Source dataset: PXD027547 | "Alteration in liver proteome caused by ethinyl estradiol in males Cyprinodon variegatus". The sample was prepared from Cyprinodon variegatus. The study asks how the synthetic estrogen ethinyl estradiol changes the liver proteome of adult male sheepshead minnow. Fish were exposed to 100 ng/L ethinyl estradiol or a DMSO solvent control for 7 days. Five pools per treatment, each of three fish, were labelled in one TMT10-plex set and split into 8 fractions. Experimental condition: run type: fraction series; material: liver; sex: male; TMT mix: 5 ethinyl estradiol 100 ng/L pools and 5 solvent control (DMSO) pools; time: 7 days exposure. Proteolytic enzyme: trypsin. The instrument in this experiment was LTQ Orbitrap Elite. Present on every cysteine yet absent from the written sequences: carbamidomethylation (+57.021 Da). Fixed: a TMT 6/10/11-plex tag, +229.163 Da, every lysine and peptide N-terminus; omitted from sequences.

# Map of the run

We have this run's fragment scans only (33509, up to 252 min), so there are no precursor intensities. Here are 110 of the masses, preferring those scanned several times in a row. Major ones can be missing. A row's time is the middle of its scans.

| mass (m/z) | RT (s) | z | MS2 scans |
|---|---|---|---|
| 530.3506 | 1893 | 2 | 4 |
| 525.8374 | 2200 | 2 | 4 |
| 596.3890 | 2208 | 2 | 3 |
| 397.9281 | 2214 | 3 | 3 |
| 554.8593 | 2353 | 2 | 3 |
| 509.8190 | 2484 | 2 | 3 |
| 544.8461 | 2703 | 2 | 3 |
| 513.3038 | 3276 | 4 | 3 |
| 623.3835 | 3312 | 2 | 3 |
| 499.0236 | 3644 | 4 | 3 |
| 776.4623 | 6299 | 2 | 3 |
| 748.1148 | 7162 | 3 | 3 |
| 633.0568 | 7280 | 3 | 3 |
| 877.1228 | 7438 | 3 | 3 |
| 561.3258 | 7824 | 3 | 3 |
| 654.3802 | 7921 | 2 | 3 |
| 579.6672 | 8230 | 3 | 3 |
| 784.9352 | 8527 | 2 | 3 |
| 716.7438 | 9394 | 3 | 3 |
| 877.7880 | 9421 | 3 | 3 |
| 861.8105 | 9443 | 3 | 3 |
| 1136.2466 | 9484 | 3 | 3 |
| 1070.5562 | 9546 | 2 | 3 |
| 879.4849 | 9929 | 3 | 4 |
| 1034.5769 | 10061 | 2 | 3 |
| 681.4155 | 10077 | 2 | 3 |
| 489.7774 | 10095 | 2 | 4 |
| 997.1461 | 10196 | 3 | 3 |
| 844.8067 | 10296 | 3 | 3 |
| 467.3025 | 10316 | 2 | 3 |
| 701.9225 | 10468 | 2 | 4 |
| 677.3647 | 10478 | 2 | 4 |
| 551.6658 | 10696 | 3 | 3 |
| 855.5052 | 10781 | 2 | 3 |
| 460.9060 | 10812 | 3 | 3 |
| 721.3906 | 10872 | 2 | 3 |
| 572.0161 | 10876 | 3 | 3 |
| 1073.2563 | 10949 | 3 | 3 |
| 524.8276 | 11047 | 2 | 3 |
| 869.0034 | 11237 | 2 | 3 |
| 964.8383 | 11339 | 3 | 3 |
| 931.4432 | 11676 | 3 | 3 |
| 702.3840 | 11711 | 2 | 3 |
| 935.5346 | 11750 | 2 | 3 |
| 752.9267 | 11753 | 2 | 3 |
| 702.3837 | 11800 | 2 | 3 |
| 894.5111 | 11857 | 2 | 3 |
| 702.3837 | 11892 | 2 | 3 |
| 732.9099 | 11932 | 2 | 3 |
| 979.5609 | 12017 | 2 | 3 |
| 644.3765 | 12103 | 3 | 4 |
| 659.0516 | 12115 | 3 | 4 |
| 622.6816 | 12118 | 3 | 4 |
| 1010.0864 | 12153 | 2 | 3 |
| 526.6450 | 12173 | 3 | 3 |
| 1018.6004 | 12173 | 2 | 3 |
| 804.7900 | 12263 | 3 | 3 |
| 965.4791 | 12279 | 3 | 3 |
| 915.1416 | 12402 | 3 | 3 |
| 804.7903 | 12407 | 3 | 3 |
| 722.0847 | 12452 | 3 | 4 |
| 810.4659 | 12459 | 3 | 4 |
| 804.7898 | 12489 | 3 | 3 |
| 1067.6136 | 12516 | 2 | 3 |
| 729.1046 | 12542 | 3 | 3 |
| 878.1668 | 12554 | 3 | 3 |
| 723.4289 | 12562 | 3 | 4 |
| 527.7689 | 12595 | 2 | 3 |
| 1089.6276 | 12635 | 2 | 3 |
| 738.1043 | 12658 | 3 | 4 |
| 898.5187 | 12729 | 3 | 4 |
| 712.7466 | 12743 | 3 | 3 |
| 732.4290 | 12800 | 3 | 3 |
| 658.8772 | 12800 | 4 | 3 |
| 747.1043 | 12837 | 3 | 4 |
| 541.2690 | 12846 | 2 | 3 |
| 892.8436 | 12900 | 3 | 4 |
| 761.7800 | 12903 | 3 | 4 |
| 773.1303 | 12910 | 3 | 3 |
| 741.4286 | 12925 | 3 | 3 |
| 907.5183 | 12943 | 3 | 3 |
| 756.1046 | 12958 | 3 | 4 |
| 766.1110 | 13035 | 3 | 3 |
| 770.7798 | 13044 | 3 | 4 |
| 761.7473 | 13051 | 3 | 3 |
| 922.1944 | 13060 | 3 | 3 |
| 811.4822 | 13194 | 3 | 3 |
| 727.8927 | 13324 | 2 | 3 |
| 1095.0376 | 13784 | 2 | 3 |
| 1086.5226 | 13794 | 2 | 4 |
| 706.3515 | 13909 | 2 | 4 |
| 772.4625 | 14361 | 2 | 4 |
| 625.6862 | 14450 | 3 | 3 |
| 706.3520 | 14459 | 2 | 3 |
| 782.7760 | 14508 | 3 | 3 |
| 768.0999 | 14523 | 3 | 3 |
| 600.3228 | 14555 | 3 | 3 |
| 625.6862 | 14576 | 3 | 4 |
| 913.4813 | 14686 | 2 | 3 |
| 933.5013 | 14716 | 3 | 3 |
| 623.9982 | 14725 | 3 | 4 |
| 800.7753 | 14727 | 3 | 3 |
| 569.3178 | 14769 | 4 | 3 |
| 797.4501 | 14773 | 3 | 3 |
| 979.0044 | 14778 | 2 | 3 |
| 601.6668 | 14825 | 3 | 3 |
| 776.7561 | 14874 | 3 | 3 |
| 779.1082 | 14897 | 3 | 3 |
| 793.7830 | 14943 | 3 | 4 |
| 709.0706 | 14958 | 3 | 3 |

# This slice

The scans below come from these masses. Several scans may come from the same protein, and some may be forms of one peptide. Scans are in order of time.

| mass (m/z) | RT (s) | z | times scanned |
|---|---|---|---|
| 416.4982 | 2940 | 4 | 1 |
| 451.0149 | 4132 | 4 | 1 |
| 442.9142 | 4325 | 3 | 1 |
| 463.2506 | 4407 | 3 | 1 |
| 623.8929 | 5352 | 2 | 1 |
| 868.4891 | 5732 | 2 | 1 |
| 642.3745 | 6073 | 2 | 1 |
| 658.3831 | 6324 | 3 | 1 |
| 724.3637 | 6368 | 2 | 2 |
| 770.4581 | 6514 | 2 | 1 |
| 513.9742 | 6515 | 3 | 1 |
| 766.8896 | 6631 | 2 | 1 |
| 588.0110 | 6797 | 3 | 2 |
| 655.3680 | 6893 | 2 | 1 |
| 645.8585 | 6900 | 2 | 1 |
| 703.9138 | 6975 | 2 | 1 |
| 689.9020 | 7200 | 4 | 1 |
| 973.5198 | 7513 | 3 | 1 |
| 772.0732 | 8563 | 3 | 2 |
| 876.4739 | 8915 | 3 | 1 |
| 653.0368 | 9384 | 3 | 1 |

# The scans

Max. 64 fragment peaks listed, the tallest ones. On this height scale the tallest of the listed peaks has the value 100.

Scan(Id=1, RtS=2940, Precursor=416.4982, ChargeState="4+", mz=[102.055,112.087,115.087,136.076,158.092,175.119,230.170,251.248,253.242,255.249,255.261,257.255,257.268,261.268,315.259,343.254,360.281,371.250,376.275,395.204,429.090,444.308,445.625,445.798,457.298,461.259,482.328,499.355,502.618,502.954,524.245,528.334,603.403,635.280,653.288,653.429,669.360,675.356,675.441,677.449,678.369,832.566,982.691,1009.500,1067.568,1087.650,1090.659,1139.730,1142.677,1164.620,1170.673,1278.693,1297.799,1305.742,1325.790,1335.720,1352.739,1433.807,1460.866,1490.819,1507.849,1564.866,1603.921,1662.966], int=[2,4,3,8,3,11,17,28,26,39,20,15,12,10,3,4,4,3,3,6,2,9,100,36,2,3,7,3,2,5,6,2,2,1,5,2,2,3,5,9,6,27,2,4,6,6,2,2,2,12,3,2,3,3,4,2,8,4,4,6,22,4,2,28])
Peaks accounted for: y1 +R 175.119 | y3 +GY 395.204 | y4 +E 524.245 | y5 +E 653.288 | y7 +GK 1067.568 | y8 +P 1164.620 | b1 +L 343.254 | b2 +R 499.355 | b4 +PG 653.429 | b6 +KE 1139.730 | b8 +EG 1325.790 | y1-NH3 158.092 | y5-H2O 635.280 | b2-NH3 482.328 | a1 315.259 | a8 1297.799 | prec 1662.966 | Imm-E 102.055 | Imm-R-NH3 112.087 | Imm-Y 136.076 | tag ion 230.170
Best candidate: LRPGKEEGYR
ID confidence: 90%
From: ADP-ribosylarginine hydrolase (A0A3Q2D4C3)

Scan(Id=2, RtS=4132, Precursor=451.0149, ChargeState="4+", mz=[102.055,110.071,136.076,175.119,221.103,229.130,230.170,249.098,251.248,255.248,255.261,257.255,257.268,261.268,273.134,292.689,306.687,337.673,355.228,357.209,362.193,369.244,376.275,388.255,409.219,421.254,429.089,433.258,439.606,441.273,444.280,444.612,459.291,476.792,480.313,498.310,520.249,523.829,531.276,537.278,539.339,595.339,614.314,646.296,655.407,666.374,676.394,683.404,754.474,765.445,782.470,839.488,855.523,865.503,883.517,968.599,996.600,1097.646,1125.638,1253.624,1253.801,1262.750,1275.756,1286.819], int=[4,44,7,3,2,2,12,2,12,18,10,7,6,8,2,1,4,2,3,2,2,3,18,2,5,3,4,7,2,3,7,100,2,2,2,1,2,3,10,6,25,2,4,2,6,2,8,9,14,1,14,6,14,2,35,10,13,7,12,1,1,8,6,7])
Peaks accounted for: y1 +K 376.275 | y2 +Y 539.339 | y3 +H 676.394 | y8++ 595.339 | b3++ +RPE 306.687 | b4 +A 683.404 | b5 +V 782.470 | b6 +T 883.517 | b7 +L 996.600 | b8 +E 1125.638 | b4-NH3 666.374 | b5-NH3 765.445 | b6-H2O 865.503 | b6-H2O++ 433.258 | a4 655.407 | a5 754.474 | a6 855.523 | a8 1097.646 | Imm-E 102.055 | Imm-H 110.071 | Imm-Y 136.076 | tag ion 230.170
Best candidate: RPEAVTLEHYK
ID confidence: 99%
From: ADP-ribosylarginine hydrolase (A0A3Q2D4C3)

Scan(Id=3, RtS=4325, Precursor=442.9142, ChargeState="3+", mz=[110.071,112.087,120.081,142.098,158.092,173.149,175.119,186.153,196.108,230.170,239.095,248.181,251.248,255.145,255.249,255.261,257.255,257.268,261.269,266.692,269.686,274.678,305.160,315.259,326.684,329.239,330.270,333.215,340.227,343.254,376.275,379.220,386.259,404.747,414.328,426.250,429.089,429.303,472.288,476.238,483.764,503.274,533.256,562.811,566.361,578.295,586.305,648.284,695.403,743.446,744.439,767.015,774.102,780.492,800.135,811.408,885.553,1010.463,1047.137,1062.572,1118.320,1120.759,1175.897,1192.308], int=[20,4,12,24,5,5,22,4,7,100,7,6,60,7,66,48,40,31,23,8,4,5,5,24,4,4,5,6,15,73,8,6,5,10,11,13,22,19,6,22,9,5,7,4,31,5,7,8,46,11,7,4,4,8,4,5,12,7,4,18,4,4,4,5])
Peaks accounted for: y1 +R 175.119 | y3++ +KF 340.227 | y5++ +GD 426.250 | y6++ +N[+0.9840] 483.764 | b2 +MN[+0.9840] 476.238 | b3 +G 533.256 | b4 +D 648.284 | b5++ +K 503.274 | y1-NH3 158.092 | y2-NH3 305.160 | a1 333.215 | Imm-R-NH3 112.087 | Imm-F 120.081 | tag ion 230.170
Best candidate: MN[+0.9840]GDKFR
ID confidence: 90%
From: Dolichyl-diphosphooligosaccharide--protein glycosyltransferase subunit MAGT1 (A0A3Q2EEY8)

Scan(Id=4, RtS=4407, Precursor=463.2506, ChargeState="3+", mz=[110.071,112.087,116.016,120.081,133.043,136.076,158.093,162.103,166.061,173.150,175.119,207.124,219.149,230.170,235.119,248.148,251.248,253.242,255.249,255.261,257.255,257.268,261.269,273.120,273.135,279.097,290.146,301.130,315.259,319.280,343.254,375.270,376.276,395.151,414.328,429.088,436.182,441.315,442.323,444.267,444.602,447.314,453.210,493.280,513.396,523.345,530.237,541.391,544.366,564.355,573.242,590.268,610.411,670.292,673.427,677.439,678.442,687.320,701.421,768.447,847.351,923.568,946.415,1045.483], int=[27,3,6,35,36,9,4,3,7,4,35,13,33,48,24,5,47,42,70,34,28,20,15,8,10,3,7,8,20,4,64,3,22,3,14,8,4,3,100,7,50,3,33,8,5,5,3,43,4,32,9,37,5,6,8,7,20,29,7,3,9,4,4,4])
Peaks accounted for: y1 +R 175.119 | y2 +D 290.146 | y3 +Y 453.210 | y4 +H 590.268 | y5 +P 687.320 | y6 +C 847.351 | y7 +V 946.415 | y8 +V 1045.483 | b1 +L 343.254 | b2 +V 442.323 | b3 +V 541.391 | b4 +C 701.421 | y1-NH3 158.093 | y2-NH3 273.120 | y3-NH3 436.182 | y4-NH3 573.242 | y5-NH3 670.292 | a1 315.259 | a2 414.328 | a3 513.396 | a4 673.427 | int(PH-CO) 207.124 | int(PH) 235.119 | int(HY-CO) 273.135 | int(YD) 279.097 | int(HY) 301.130 | int(CPH) 395.151 | Imm-H 110.071 | Imm-R-NH3 112.087 | Imm-C(cam) 133.043 | Imm-Y 136.076 | tag ion 230.170
Best candidate: LVVCPHYDR
ID confidence: 99%
From: UDP-glucuronosyltransferase 2C1-like (A0A3Q2CVJ1)

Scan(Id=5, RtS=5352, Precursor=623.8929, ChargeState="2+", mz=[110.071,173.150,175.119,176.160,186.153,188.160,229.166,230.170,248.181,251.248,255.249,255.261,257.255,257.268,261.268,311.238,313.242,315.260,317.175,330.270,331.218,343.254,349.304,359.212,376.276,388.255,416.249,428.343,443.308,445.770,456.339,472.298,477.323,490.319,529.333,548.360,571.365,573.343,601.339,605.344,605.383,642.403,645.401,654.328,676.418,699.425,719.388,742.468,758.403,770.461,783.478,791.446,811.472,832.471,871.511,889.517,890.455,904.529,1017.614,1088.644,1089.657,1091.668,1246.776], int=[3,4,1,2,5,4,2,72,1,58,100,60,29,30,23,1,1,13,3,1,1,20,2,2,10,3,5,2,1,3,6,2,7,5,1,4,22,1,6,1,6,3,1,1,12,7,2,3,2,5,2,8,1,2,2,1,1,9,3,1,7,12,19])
Peaks accounted for: y1 +K 376.276 | y2 +T 477.323 | y3 +A 548.360 | y4 +G 605.383 | y5 +A 676.418 | y6 +D 791.446 | y7 +I 904.529 | b1 +L 343.254 | b2 +I 456.339 | b3 +D 571.365 | b4 +A 642.403 | b5 +G 699.425 | b6 +A 770.461 | b7 +T 871.511 | a1 315.260 | a2 428.343 | a6 742.468 | prec 1246.776 | tag ion 230.170
Best candidate: LIDAGATK
ID confidence: 99%
From: ribose-phosphate diphosphokinase (A0A3Q2EJA5)

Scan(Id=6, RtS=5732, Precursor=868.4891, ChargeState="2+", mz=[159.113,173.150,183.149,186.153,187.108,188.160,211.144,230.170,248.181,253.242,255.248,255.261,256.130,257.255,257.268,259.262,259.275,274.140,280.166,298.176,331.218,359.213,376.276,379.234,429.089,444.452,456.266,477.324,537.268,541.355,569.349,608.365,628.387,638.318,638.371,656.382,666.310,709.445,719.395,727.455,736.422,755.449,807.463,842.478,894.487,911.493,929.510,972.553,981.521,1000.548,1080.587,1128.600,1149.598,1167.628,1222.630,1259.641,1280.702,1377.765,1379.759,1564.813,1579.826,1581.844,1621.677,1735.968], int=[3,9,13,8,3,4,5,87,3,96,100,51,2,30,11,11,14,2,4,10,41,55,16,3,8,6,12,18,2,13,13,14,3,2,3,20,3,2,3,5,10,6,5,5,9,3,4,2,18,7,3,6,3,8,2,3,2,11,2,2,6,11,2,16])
Peaks accounted for: y1 +K 376.276 | y2 +T 477.324 | y3 +M 608.365 | y4 +Q 736.422 | y5 +A 807.463 | y6 +S 894.487 | y7 +S 981.521 | y8 +V 1080.587 | y9 +S 1167.628 | y10 +I 1280.702 | y11 +P 1377.765 | b1 +E 359.213 | b2 +P 456.266 | b3 +I 569.349 | b4 +S 656.382 | b5 +V 755.449 | b6 +S 842.478 | b7 +S 929.510 | b8 +A 1000.548 | b9 +Q 1128.600 | b10 +M 1259.641 | y4-NH3 719.395 | y9-H2O 1149.598 | b4-H2O 638.371 | b7-H2O 911.493 | a1 331.218 | a3 541.355 | a4 628.387 | a5 727.455 | a8 972.553 | prec 1735.968 | int(SVS-H2O) 256.130 | int(SVS) 274.140 | int(PIS-H2O) 280.166 | int(PIS) 298.176 | tag ion 230.170
Best candidate: EPISVSSAQMTK
ID confidence: 75%

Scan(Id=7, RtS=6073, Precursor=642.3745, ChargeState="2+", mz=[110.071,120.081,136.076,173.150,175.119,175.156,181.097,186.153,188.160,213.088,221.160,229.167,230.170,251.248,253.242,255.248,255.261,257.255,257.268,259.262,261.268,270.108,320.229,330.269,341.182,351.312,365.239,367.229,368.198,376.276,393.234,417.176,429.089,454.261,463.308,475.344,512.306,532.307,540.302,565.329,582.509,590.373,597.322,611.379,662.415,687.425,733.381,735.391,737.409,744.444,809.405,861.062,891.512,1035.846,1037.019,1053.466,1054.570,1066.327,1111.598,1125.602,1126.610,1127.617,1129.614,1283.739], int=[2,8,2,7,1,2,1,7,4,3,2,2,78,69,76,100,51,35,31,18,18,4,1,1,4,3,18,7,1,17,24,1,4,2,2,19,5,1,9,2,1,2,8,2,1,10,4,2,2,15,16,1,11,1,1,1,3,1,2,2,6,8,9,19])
Peaks accounted for: y1 +K 376.276 | y2 +V 475.344 | y3 +D 590.373 | y4 +P 687.425 | y5 +G 744.444 | y6 +F 891.512 | b1 +Y 393.234 | b2 +F 540.302 | b3 +G 597.322 | b5 +PD 809.405 | a1 365.239 | a2 512.306 | prec 1283.739 | int(GPD) 270.108 | int(FGPD) 417.176 | Imm-F 120.081 | Imm-Y 136.076 | tag ion 230.170
Best candidate: YFGPDVK
ID confidence: 99%
From: UDP-glucuronosyltransferase 2C1-like (A0A3Q2CVJ1)

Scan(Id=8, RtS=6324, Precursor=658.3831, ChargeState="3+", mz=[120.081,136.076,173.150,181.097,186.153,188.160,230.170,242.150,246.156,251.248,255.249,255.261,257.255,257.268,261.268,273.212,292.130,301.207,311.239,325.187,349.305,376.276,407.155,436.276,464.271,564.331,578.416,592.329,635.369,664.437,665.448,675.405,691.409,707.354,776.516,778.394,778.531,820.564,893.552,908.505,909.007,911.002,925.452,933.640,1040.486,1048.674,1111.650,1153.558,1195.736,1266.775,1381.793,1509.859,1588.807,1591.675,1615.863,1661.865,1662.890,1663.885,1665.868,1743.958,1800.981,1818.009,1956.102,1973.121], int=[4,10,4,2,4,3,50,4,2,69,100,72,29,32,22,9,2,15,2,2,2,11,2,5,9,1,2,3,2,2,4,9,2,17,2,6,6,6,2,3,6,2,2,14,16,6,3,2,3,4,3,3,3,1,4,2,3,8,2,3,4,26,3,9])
Peaks accounted for: y1 +K 376.276 | y3 +SK 820.564 | y4 +I 933.640 | y5 +D 1048.674 | y6 +F 1195.736 | y7 +A 1266.775 | y8 +D 1381.793 | y8++ 691.409 | y9 +Q 1509.859 | b1 +A 301.207 | b2 +Y 464.271 | b3 +Q 592.329 | b4 +D 707.354 | b5 +A 778.394 | b6 +F 925.452 | b7 +D 1040.486 | b8 +I 1153.558 | a1 273.212 | a2 436.276 | a3 564.331 | prec 1973.121 | int(YQD) 407.155 | Imm-F 120.081 | Imm-Y 136.076 | tag ion 230.170
Best candidate: AYQDAFDISKK
ID confidence: 99%
From: Tyrosine 3-monooxygenase/tryptophan 5-monooxygenase activation protein beta (A0A3Q2DUI8)

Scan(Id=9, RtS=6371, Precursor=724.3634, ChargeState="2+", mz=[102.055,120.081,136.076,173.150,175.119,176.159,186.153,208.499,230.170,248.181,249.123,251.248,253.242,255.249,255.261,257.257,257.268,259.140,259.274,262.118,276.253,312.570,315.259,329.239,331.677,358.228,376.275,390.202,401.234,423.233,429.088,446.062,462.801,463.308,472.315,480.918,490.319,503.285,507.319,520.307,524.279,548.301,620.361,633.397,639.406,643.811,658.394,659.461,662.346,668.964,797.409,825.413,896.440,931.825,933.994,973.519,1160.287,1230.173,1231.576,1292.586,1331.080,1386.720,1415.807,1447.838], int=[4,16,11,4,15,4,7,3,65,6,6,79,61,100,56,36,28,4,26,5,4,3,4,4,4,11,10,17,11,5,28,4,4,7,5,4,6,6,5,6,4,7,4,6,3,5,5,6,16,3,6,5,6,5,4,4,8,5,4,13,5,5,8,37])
Peaks accounted for: y1 +R 175.119 | y3 +FT 423.233 | b2 +GN 401.234 | b3 +F 548.301 | b4 +N 662.346 | b5 +Y 825.413 | b6 +A 896.440 | y2-NH3 259.140 | a3 520.307 | a5 797.409 | Imm-E 102.055 | Imm-F 120.081 | Imm-Y 136.076 | tag ion 230.170
Best candidate: GNFNYAEFTR
ID confidence: 90%
From: Myosin, light chain 9a, regulatory (A0A3Q2E5A2)

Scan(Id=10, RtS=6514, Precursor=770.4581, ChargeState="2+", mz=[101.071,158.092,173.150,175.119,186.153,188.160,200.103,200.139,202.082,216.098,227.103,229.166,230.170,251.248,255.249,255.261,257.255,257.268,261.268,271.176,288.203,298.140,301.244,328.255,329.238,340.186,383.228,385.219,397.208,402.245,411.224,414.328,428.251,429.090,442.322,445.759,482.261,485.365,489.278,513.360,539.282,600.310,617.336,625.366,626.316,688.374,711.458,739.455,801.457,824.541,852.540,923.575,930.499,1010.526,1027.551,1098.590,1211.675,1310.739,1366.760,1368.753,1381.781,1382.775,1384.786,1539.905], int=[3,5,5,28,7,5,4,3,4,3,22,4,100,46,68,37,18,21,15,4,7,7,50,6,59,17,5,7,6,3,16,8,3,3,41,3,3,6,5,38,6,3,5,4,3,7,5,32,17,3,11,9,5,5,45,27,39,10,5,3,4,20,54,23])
Peaks accounted for: y1 +R 175.119 | y2 +I 288.203 | y3 +N 402.245 | y4 +S 489.278 | y5 +Q 617.336 | y6 +A 688.374 | y7 +L 801.457 | y8 +E 930.499 | y9 +P 1027.551 | y10 +A 1098.590 | y11 +L 1211.675 | b1 +V 329.238 | b2 +L 442.322 | b3 +A 513.360 | b5 +PE 739.455 | b6 +L 852.540 | b7 +A 923.575 | y1-NH3 158.092 | y2-NH3 271.176 | y3-NH3 385.219 | y5-NH3 600.310 | y9-NH3 1010.526 | a1 301.244 | a2 414.328 | a3 485.365 | a5 711.458 | a6 824.541 | prec 1539.905 | int(AQ) 200.103 | int(SN) 202.082 | int(QS) 216.098 | int(PE) 227.103 | int(APE) 298.140 | int(PEL) 340.186 | int(LAPE) 411.224 | int(PELAQ) 539.282 | int(PELAQS) 626.316 | Imm-Q 101.071 | tag ion 230.170
Best candidate: VLAPELAQSNIR
ID confidence: 99%
From: Dehydrogenase/reductase (SDR family) member 4 (A0A3Q2DZ99)

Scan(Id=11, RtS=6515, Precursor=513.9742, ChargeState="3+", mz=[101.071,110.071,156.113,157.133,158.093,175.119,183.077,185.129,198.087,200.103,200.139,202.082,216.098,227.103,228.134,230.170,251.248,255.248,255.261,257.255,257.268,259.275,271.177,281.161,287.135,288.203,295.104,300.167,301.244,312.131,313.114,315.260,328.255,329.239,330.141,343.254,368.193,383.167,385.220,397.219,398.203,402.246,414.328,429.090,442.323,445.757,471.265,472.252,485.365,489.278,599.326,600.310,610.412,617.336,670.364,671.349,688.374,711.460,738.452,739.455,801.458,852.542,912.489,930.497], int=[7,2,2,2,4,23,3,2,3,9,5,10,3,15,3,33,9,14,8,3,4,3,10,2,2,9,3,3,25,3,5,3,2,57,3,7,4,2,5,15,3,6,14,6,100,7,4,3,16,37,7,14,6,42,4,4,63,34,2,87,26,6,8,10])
The same neutral mass as scan 10, in a different charge state and at about the same time. The peaks in common include scan 10's y1, y2, y3, y4, y5, y6, y7 and y8.
Peaks accounted for: y1 +R 175.119 | y2 +I 288.203 | y3 +N 402.246 | y4 +S 489.278 | y5 +Q 617.336 | y6 +A 688.374 | y7 +L 801.458 | y8 +E 930.497 | b1 +V 329.239 | b2 +L 442.323 | b4 +AP 610.412 | b5 +E 739.455 | b6 +L 852.542 | y1-NH3 158.093 | y2-NH3 271.177 | y3-NH3 385.220 | y4-H2O 471.265 | y4-NH3 472.252 | y5-H2O 599.326 | y5-NH3 600.310 | y5-H2O++ 300.167 | y6-H2O 670.364 | y6-NH3 671.349 | y8-H2O 912.489 | a1 301.244 | a2 414.328 | a3 485.365 | a5 711.460 | int(LA-CO) 157.133 | int(LA) 185.129 | int(QS-H2O) 198.087 | int(AQ) 200.103 | int(NI-CO) 200.139 | int(SN) 202.082 | int(QS) 216.098 | int(PE) 227.103 | int(NI) 228.134 | int(AQS) 287.135 | int(QSN-H2O) 312.131 | int(QSN) 330.141 | Imm-Q 101.071 | tag ion 230.170
Best candidate: VLAPELAQSNIR
ID confidence: 99%
From: Dehydrogenase/reductase (SDR family) member 4 (A0A3Q2DZ99)

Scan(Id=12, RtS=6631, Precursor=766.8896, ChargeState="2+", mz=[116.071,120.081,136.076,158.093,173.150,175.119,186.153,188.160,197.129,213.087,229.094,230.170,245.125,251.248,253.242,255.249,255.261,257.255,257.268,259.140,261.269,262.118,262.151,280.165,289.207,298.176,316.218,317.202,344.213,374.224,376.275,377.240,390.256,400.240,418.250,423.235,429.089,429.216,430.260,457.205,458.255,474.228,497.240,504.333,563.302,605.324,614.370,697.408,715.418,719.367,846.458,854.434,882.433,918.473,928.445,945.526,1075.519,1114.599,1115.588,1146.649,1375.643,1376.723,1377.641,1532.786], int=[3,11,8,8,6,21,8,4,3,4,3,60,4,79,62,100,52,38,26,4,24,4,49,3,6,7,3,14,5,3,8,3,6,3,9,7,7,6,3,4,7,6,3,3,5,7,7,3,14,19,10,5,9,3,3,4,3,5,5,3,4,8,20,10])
Peaks accounted for: y1 +R 175.119 | y3 +FT 423.235 | y7 928.445 | y8 +F 1075.519 | b1 +N 344.213 | b2 +N 458.255 | b3 +F 605.324 | b4 +N 719.367 | b5 +Y 882.433 | y1-NH3 158.093 | y2-NH3 259.140 | a1 316.218 | a2 430.260 | a5 854.434 | Imm-F 120.081 | Imm-Y 136.076 | tag ion 230.170
Best candidate: NNFNYVEFTR
ID confidence: 90%
From: a variant or close relative of Myosin, light chain 9a, regulatory (A0A3Q2E5A2)
Looks chimeric with: STPVTMVLPDSR/2 at m/z 766.42, with y2 262.151 | b2 418.250 | y4 474.228 | b4 614.370 | b5 715.418 | b6 846.458 | y8 918.473 | b7 945.526 | y10 1114.599

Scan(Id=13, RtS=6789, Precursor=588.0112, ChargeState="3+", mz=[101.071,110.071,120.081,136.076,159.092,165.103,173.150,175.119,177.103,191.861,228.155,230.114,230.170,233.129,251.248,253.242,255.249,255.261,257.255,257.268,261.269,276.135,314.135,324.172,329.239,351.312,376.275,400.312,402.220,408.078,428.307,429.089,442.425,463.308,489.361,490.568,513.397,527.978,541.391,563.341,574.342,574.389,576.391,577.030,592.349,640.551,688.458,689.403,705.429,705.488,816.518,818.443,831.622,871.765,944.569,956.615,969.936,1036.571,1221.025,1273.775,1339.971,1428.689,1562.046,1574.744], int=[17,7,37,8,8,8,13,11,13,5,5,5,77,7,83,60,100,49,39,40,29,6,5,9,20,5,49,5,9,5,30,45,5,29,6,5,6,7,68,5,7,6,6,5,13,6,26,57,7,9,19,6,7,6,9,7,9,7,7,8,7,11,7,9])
Peaks accounted for: y1 +K 376.275 | y2 +S 463.308 | y3 +E 592.349 | y4 +P 689.403 | y5 +E 818.443 | b1 +V 329.239 | b2 +V 428.307 | b3 +I 541.391 | b4 +F 688.458 | b5 +Q 816.518 | b6 +Q 944.569 | y3-H2O 574.342 | a2 400.312 | a3 513.397 | int(PES) 314.135 | Imm-Q 101.071 | Imm-F 120.081 | tag ion 230.170
Best candidate: VVIFQQEPESK
ID confidence: 99%
From: Serine/threonine-protein phosphatase 2A 55 kDa regulatory subunit B (A0A3Q2D9D9)

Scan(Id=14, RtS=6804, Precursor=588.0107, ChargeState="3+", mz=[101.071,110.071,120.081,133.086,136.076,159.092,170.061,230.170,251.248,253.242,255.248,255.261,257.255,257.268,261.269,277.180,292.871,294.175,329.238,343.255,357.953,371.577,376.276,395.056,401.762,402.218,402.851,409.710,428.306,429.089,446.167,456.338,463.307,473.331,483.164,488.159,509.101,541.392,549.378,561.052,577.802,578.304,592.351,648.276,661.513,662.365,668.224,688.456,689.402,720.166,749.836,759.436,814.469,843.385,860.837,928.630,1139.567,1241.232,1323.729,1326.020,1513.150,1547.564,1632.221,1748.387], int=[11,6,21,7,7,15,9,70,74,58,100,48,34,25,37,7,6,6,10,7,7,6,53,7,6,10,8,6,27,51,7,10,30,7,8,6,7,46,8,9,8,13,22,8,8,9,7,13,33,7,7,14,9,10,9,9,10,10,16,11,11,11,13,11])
The same precursor as scan 13 and at about the same time. Recurring here: scan 13's b1, b2, b3, b4, y1, y2, y3 and y4.
Peaks accounted for: y1 +K 376.276 | y2 +S 463.307 | y3 +E 592.351 | y4 +P 689.402 | b1 +V 329.238 | b2 +V 428.306 | b3 +I 541.392 | b4 +F 688.456 | Imm-Q 101.071 | Imm-F 120.081 | tag ion 230.170
Best candidate: VVIFQQEPESK
ID confidence: 99%
From: Serine/threonine-protein phosphatase 2A 55 kDa regulatory subunit B (A0A3Q2D9D9)

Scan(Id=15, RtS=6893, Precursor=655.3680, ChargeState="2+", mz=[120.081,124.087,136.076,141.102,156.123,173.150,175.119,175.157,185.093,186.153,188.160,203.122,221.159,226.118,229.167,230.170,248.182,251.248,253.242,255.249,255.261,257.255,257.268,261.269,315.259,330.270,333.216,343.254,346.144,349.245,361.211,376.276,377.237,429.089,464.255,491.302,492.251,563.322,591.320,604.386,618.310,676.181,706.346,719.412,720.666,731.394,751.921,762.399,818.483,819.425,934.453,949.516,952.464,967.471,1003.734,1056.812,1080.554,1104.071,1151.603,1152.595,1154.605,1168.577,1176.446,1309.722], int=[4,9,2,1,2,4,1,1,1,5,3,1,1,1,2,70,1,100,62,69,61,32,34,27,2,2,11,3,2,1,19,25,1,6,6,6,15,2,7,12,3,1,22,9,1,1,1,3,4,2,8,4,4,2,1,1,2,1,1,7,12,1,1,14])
Peaks accounted for: y1 +K 376.276 | y2 +D 491.302 | y3 +L 604.386 | y4 +D 719.412 | y5 +V 818.483 | y6 +M 949.516 | b1 +M 361.211 | b2 +M 492.251 | b3 +V 591.320 | b4 +D 706.346 | b5 +L 819.425 | b6 +D 934.453 | a1 333.216 | a2 464.255 | a3 563.322 | prec 1309.722 | int(MVD) 346.144 | tag ion 230.170
Best candidate: MMVDLDK
ID confidence: 99%
From: MICOS complex subunit MIC60 (A0A3Q2DCU4)

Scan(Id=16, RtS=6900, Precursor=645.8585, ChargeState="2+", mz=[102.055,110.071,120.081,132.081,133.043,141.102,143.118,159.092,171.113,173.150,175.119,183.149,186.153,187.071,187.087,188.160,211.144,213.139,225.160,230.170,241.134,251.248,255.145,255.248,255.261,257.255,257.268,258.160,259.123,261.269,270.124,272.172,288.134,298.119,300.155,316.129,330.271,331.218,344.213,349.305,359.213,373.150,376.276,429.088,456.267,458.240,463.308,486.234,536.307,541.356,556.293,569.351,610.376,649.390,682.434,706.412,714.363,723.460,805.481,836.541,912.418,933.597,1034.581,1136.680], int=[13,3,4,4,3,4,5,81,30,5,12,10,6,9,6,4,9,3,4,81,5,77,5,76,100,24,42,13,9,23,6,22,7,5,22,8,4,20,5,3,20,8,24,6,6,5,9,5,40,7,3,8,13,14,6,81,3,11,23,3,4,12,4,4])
Peaks accounted for: no ion series assigned
Best candidate: no reliable match

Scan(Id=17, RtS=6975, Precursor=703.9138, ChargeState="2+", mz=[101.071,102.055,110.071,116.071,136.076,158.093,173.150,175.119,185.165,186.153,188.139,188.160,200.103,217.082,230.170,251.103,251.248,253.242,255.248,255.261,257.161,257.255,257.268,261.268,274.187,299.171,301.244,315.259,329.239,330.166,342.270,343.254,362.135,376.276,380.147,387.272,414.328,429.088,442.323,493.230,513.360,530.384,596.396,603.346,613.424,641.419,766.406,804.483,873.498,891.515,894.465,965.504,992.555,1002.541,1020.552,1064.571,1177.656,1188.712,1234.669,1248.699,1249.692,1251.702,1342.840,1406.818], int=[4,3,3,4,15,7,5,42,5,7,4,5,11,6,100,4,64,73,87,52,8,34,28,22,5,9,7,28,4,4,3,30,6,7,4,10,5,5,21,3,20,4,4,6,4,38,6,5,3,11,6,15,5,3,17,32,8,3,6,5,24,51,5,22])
Peaks accounted for: y1 +R 175.119 | y2 +V 274.187 | y3 +L 387.272 | y5 +SE 603.346 | y6 +Y 766.406 | y7 +Q 894.465 | y8 +A 965.504 | y9 +V 1064.571 | b1 +I 343.254 | b2 +V 442.323 | b3 +A 513.360 | b4 +Q 641.419 | b5 +Y 804.483 | b6 +S 891.515 | b7 +E 1020.552 | y1-NH3 158.093 | y2-NH3 257.161 | b6-H2O 873.498 | b7-H2O 1002.541 | a1 315.259 | a2 414.328 | a4 613.424 | a7 992.555 | prec 1406.818 | int(VAQ) 299.171 | int(SEL) 330.166 | int(YSE-H2O) 362.135 | int(YSE) 380.147 | int(YSEL) 493.230 | Imm-Q 101.071 | Imm-E 102.055 | Imm-Y 136.076 | tag ion 230.170
Best candidate: IVAQYSELVR
ID confidence: 99%
From: MICOS complex subunit MIC60 (A0A3Q2DCU4)

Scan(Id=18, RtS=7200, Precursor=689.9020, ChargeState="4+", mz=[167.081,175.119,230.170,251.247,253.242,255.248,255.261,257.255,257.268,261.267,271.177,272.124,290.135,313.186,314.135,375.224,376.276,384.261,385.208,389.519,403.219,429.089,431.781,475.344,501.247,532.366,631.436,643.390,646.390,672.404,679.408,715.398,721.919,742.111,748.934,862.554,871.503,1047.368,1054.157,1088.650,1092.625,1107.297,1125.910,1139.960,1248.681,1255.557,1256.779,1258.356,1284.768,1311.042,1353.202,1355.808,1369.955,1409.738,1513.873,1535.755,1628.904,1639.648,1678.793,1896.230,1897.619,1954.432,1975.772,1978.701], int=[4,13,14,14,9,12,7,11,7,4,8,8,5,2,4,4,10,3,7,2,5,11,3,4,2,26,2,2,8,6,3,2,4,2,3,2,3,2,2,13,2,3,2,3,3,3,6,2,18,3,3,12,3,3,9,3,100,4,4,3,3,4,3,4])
Peaks accounted for: no ion series assigned
Best candidate: not identified

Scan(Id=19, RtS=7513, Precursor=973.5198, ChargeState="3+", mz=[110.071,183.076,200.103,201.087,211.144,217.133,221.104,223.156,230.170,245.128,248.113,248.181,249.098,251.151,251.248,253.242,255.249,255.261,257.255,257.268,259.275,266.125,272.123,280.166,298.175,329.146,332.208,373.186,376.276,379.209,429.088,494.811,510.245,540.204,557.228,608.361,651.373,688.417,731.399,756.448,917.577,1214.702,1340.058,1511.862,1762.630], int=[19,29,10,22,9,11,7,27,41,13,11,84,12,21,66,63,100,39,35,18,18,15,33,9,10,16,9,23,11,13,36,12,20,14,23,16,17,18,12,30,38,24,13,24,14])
Peaks accounted for: no ion series assigned
Best candidate: not identified

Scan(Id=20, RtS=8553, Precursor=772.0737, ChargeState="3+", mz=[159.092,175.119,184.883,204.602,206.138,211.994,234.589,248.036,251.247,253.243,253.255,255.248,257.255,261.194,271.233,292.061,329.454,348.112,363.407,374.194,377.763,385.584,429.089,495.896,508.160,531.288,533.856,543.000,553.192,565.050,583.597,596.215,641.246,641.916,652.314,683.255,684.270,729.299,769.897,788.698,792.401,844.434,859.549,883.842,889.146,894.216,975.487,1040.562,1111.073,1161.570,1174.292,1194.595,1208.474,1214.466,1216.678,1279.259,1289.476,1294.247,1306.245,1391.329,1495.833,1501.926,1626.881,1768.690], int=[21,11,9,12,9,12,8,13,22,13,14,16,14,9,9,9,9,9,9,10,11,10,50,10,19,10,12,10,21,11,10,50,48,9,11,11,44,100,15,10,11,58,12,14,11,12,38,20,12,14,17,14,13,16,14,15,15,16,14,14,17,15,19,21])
Peaks accounted for: y1 +R 175.119 | y5 531.288 | y9 975.487 | y10 +W 1161.570 | b7 844.434 | b9 +PV 1040.562 | Imm-W 159.092
Best candidate: GLSNGEGPVIWPSPYGVAER
ID confidence: 85%
From: ADP-ribosylarginine hydrolase (A0A3Q2D4C3)

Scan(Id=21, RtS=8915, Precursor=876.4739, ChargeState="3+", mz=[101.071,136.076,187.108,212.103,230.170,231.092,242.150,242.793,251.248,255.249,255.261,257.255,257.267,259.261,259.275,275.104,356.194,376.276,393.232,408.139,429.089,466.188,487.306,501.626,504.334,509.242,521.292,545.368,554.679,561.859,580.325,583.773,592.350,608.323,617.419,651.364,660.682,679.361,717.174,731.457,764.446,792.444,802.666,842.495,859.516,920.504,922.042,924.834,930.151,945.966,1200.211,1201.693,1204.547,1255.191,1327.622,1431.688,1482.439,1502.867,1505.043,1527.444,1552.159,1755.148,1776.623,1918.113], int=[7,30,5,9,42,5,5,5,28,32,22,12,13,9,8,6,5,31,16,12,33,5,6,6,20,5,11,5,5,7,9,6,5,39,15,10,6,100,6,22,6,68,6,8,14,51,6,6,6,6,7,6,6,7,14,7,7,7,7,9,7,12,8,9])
Peaks accounted for: y1 +K 376.276 | y2 +Q 504.334 | y3 +L 617.419 | y4 +N 731.457 | y5 +Q 859.516 | b1 +Y 393.232 | b3 +AG 521.292 | b4 +S 608.323 | b5 +A 679.361 | b6 +L 792.444 | b7 +Q 920.504 | b10 +YED 1327.622 | y2-NH3 487.306 | y5-NH3 842.495 | y9-H2O++ 592.350 | a4 580.325 | a5 651.364 | a6 764.446 | int(LQ) 242.150 | int(IQN) 356.194 | int(YED) 408.139 | Imm-Q 101.071 | Imm-Y 136.076 | tag ion 230.170
Best candidate: YAGSALQYEDVGTAIQNLQK
ID confidence: 99%
From: Vesicle (multivesicular body) trafficking 1 (A0A3Q2FWD7)

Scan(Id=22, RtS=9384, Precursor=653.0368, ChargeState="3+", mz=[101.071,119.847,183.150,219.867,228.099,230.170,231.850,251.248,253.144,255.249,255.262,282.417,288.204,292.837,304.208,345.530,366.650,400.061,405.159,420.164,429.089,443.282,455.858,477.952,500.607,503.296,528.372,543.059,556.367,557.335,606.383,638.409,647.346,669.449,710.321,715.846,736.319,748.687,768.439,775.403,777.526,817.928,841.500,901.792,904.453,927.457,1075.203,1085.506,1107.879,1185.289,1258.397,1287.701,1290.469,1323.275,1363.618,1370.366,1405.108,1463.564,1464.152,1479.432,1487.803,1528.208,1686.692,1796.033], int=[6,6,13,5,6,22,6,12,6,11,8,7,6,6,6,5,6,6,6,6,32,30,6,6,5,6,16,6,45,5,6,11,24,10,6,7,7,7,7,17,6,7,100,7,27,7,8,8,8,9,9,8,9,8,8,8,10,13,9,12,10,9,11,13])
Peaks accounted for: y2 +LR 288.204 | y4 +TN 503.296 | y6 +GS 647.346 | y7 +Q 775.403 | y8 +E 904.453 | b2 +VN 443.282 | b3 +I 556.367 | b4 +I 669.449 | b6 +GD 841.500 | a3 528.372 | Imm-Q 101.071 | tag ion 230.170
Best candidate: VNIIGDVIEQGSTNLR
ID confidence: 99%
From: Adducin 3 (gamma) a (A0A3Q2EJY1)

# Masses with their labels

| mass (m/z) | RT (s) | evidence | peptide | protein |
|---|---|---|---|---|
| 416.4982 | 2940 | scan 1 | LRPGKEEGYR | ADP-ribosylarginine hydrolase (A0A3Q2D4C3) |
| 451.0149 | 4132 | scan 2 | RPEAVTLEHYK | ADP-ribosylarginine hydrolase (A0A3Q2D4C3) |
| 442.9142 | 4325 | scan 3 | MN[+0.9840]GDKFR | Dolichyl-diphosphooligosaccharide--protein glycosyltransferase subunit MAGT1 (A0A3Q2EEY8) |
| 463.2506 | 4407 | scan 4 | LVVCPHYDR | UDP-glucuronosyltransferase 2C1-like (A0A3Q2CVJ1) |
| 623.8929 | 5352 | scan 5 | LIDAGATK | ribose-phosphate diphosphokinase (A0A3Q2EJA5) |
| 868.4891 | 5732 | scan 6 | EPISVSSAQMTK (uncertain) | - |
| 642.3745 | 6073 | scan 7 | YFGPDVK | UDP-glucuronosyltransferase 2C1-like (A0A3Q2CVJ1) |
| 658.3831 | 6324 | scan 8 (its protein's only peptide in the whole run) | AYQDAFDISKK | Tyrosine 3-monooxygenase/tryptophan 5-monooxygenase activation protein beta (A0A3Q2DUI8) (rests on one peptide) |
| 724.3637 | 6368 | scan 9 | GNFNYAEFTR | Myosin, light chain 9a, regulatory (A0A3Q2E5A2) |
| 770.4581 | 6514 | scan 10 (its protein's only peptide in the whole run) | VLAPELAQSNIR | Dehydrogenase/reductase (SDR family) member 4 (A0A3Q2DZ99) (rests on one peptide) |
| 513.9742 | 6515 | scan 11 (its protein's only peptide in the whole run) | VLAPELAQSNIR | Dehydrogenase/reductase (SDR family) member 4 (A0A3Q2DZ99) (rests on one peptide) |
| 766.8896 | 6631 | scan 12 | NNFNYVEFTR | a variant or close relative of Myosin, light chain 9a, regulatory (A0A3Q2E5A2) |
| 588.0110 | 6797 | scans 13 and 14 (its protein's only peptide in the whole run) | VVIFQQEPESK | Serine/threonine-protein phosphatase 2A 55 kDa regulatory subunit B (A0A3Q2D9D9) (rests on one peptide) |
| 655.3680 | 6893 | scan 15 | MMVDLDK | MICOS complex subunit MIC60 (A0A3Q2DCU4) |
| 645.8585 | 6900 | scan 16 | unassigned | - |
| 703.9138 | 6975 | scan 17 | IVAQYSELVR | MICOS complex subunit MIC60 (A0A3Q2DCU4) |
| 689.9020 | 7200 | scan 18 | unassigned | - |
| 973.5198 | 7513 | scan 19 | unassigned | - |
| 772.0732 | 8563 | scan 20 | GLSNGEGPVIWPSPYGVAER | ADP-ribosylarginine hydrolase (A0A3Q2D4C3) |
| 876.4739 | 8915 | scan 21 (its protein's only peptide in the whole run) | YAGSALQYEDVGTAIQNLQK | Vesicle (multivesicular body) trafficking 1 (A0A3Q2FWD7) (rests on one peptide) |
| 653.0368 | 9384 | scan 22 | VNIIGDVIEQGSTNLR | Adducin 3 (gamma) a (A0A3Q2EJY1) |

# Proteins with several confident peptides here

- Scans 1, 2 and 20: 3 peptides of ADP-ribosylarginine hydrolase (A0A3Q2D4C3). These scans cover residues 4-14, 118-127 and 244-263 of its 358 residues.
- Scans 4 and 7: 2 peptides of UDP-glucuronosyltransferase 2C1-like (A0A3Q2CVJ1). These scans cover residues 244-252 and 257-263 of its 546 residues.
- Scans 9 and 12: 2 peptides of Myosin, light chain 9a, regulatory (A0A3Q2E5A2) or of its close relatives.
- Scans 15 and 17: 2 peptides of MICOS complex subunit MIC60 (A0A3Q2DCU4). These scans cover residues 257-263 and 277-286 of its 674 residues.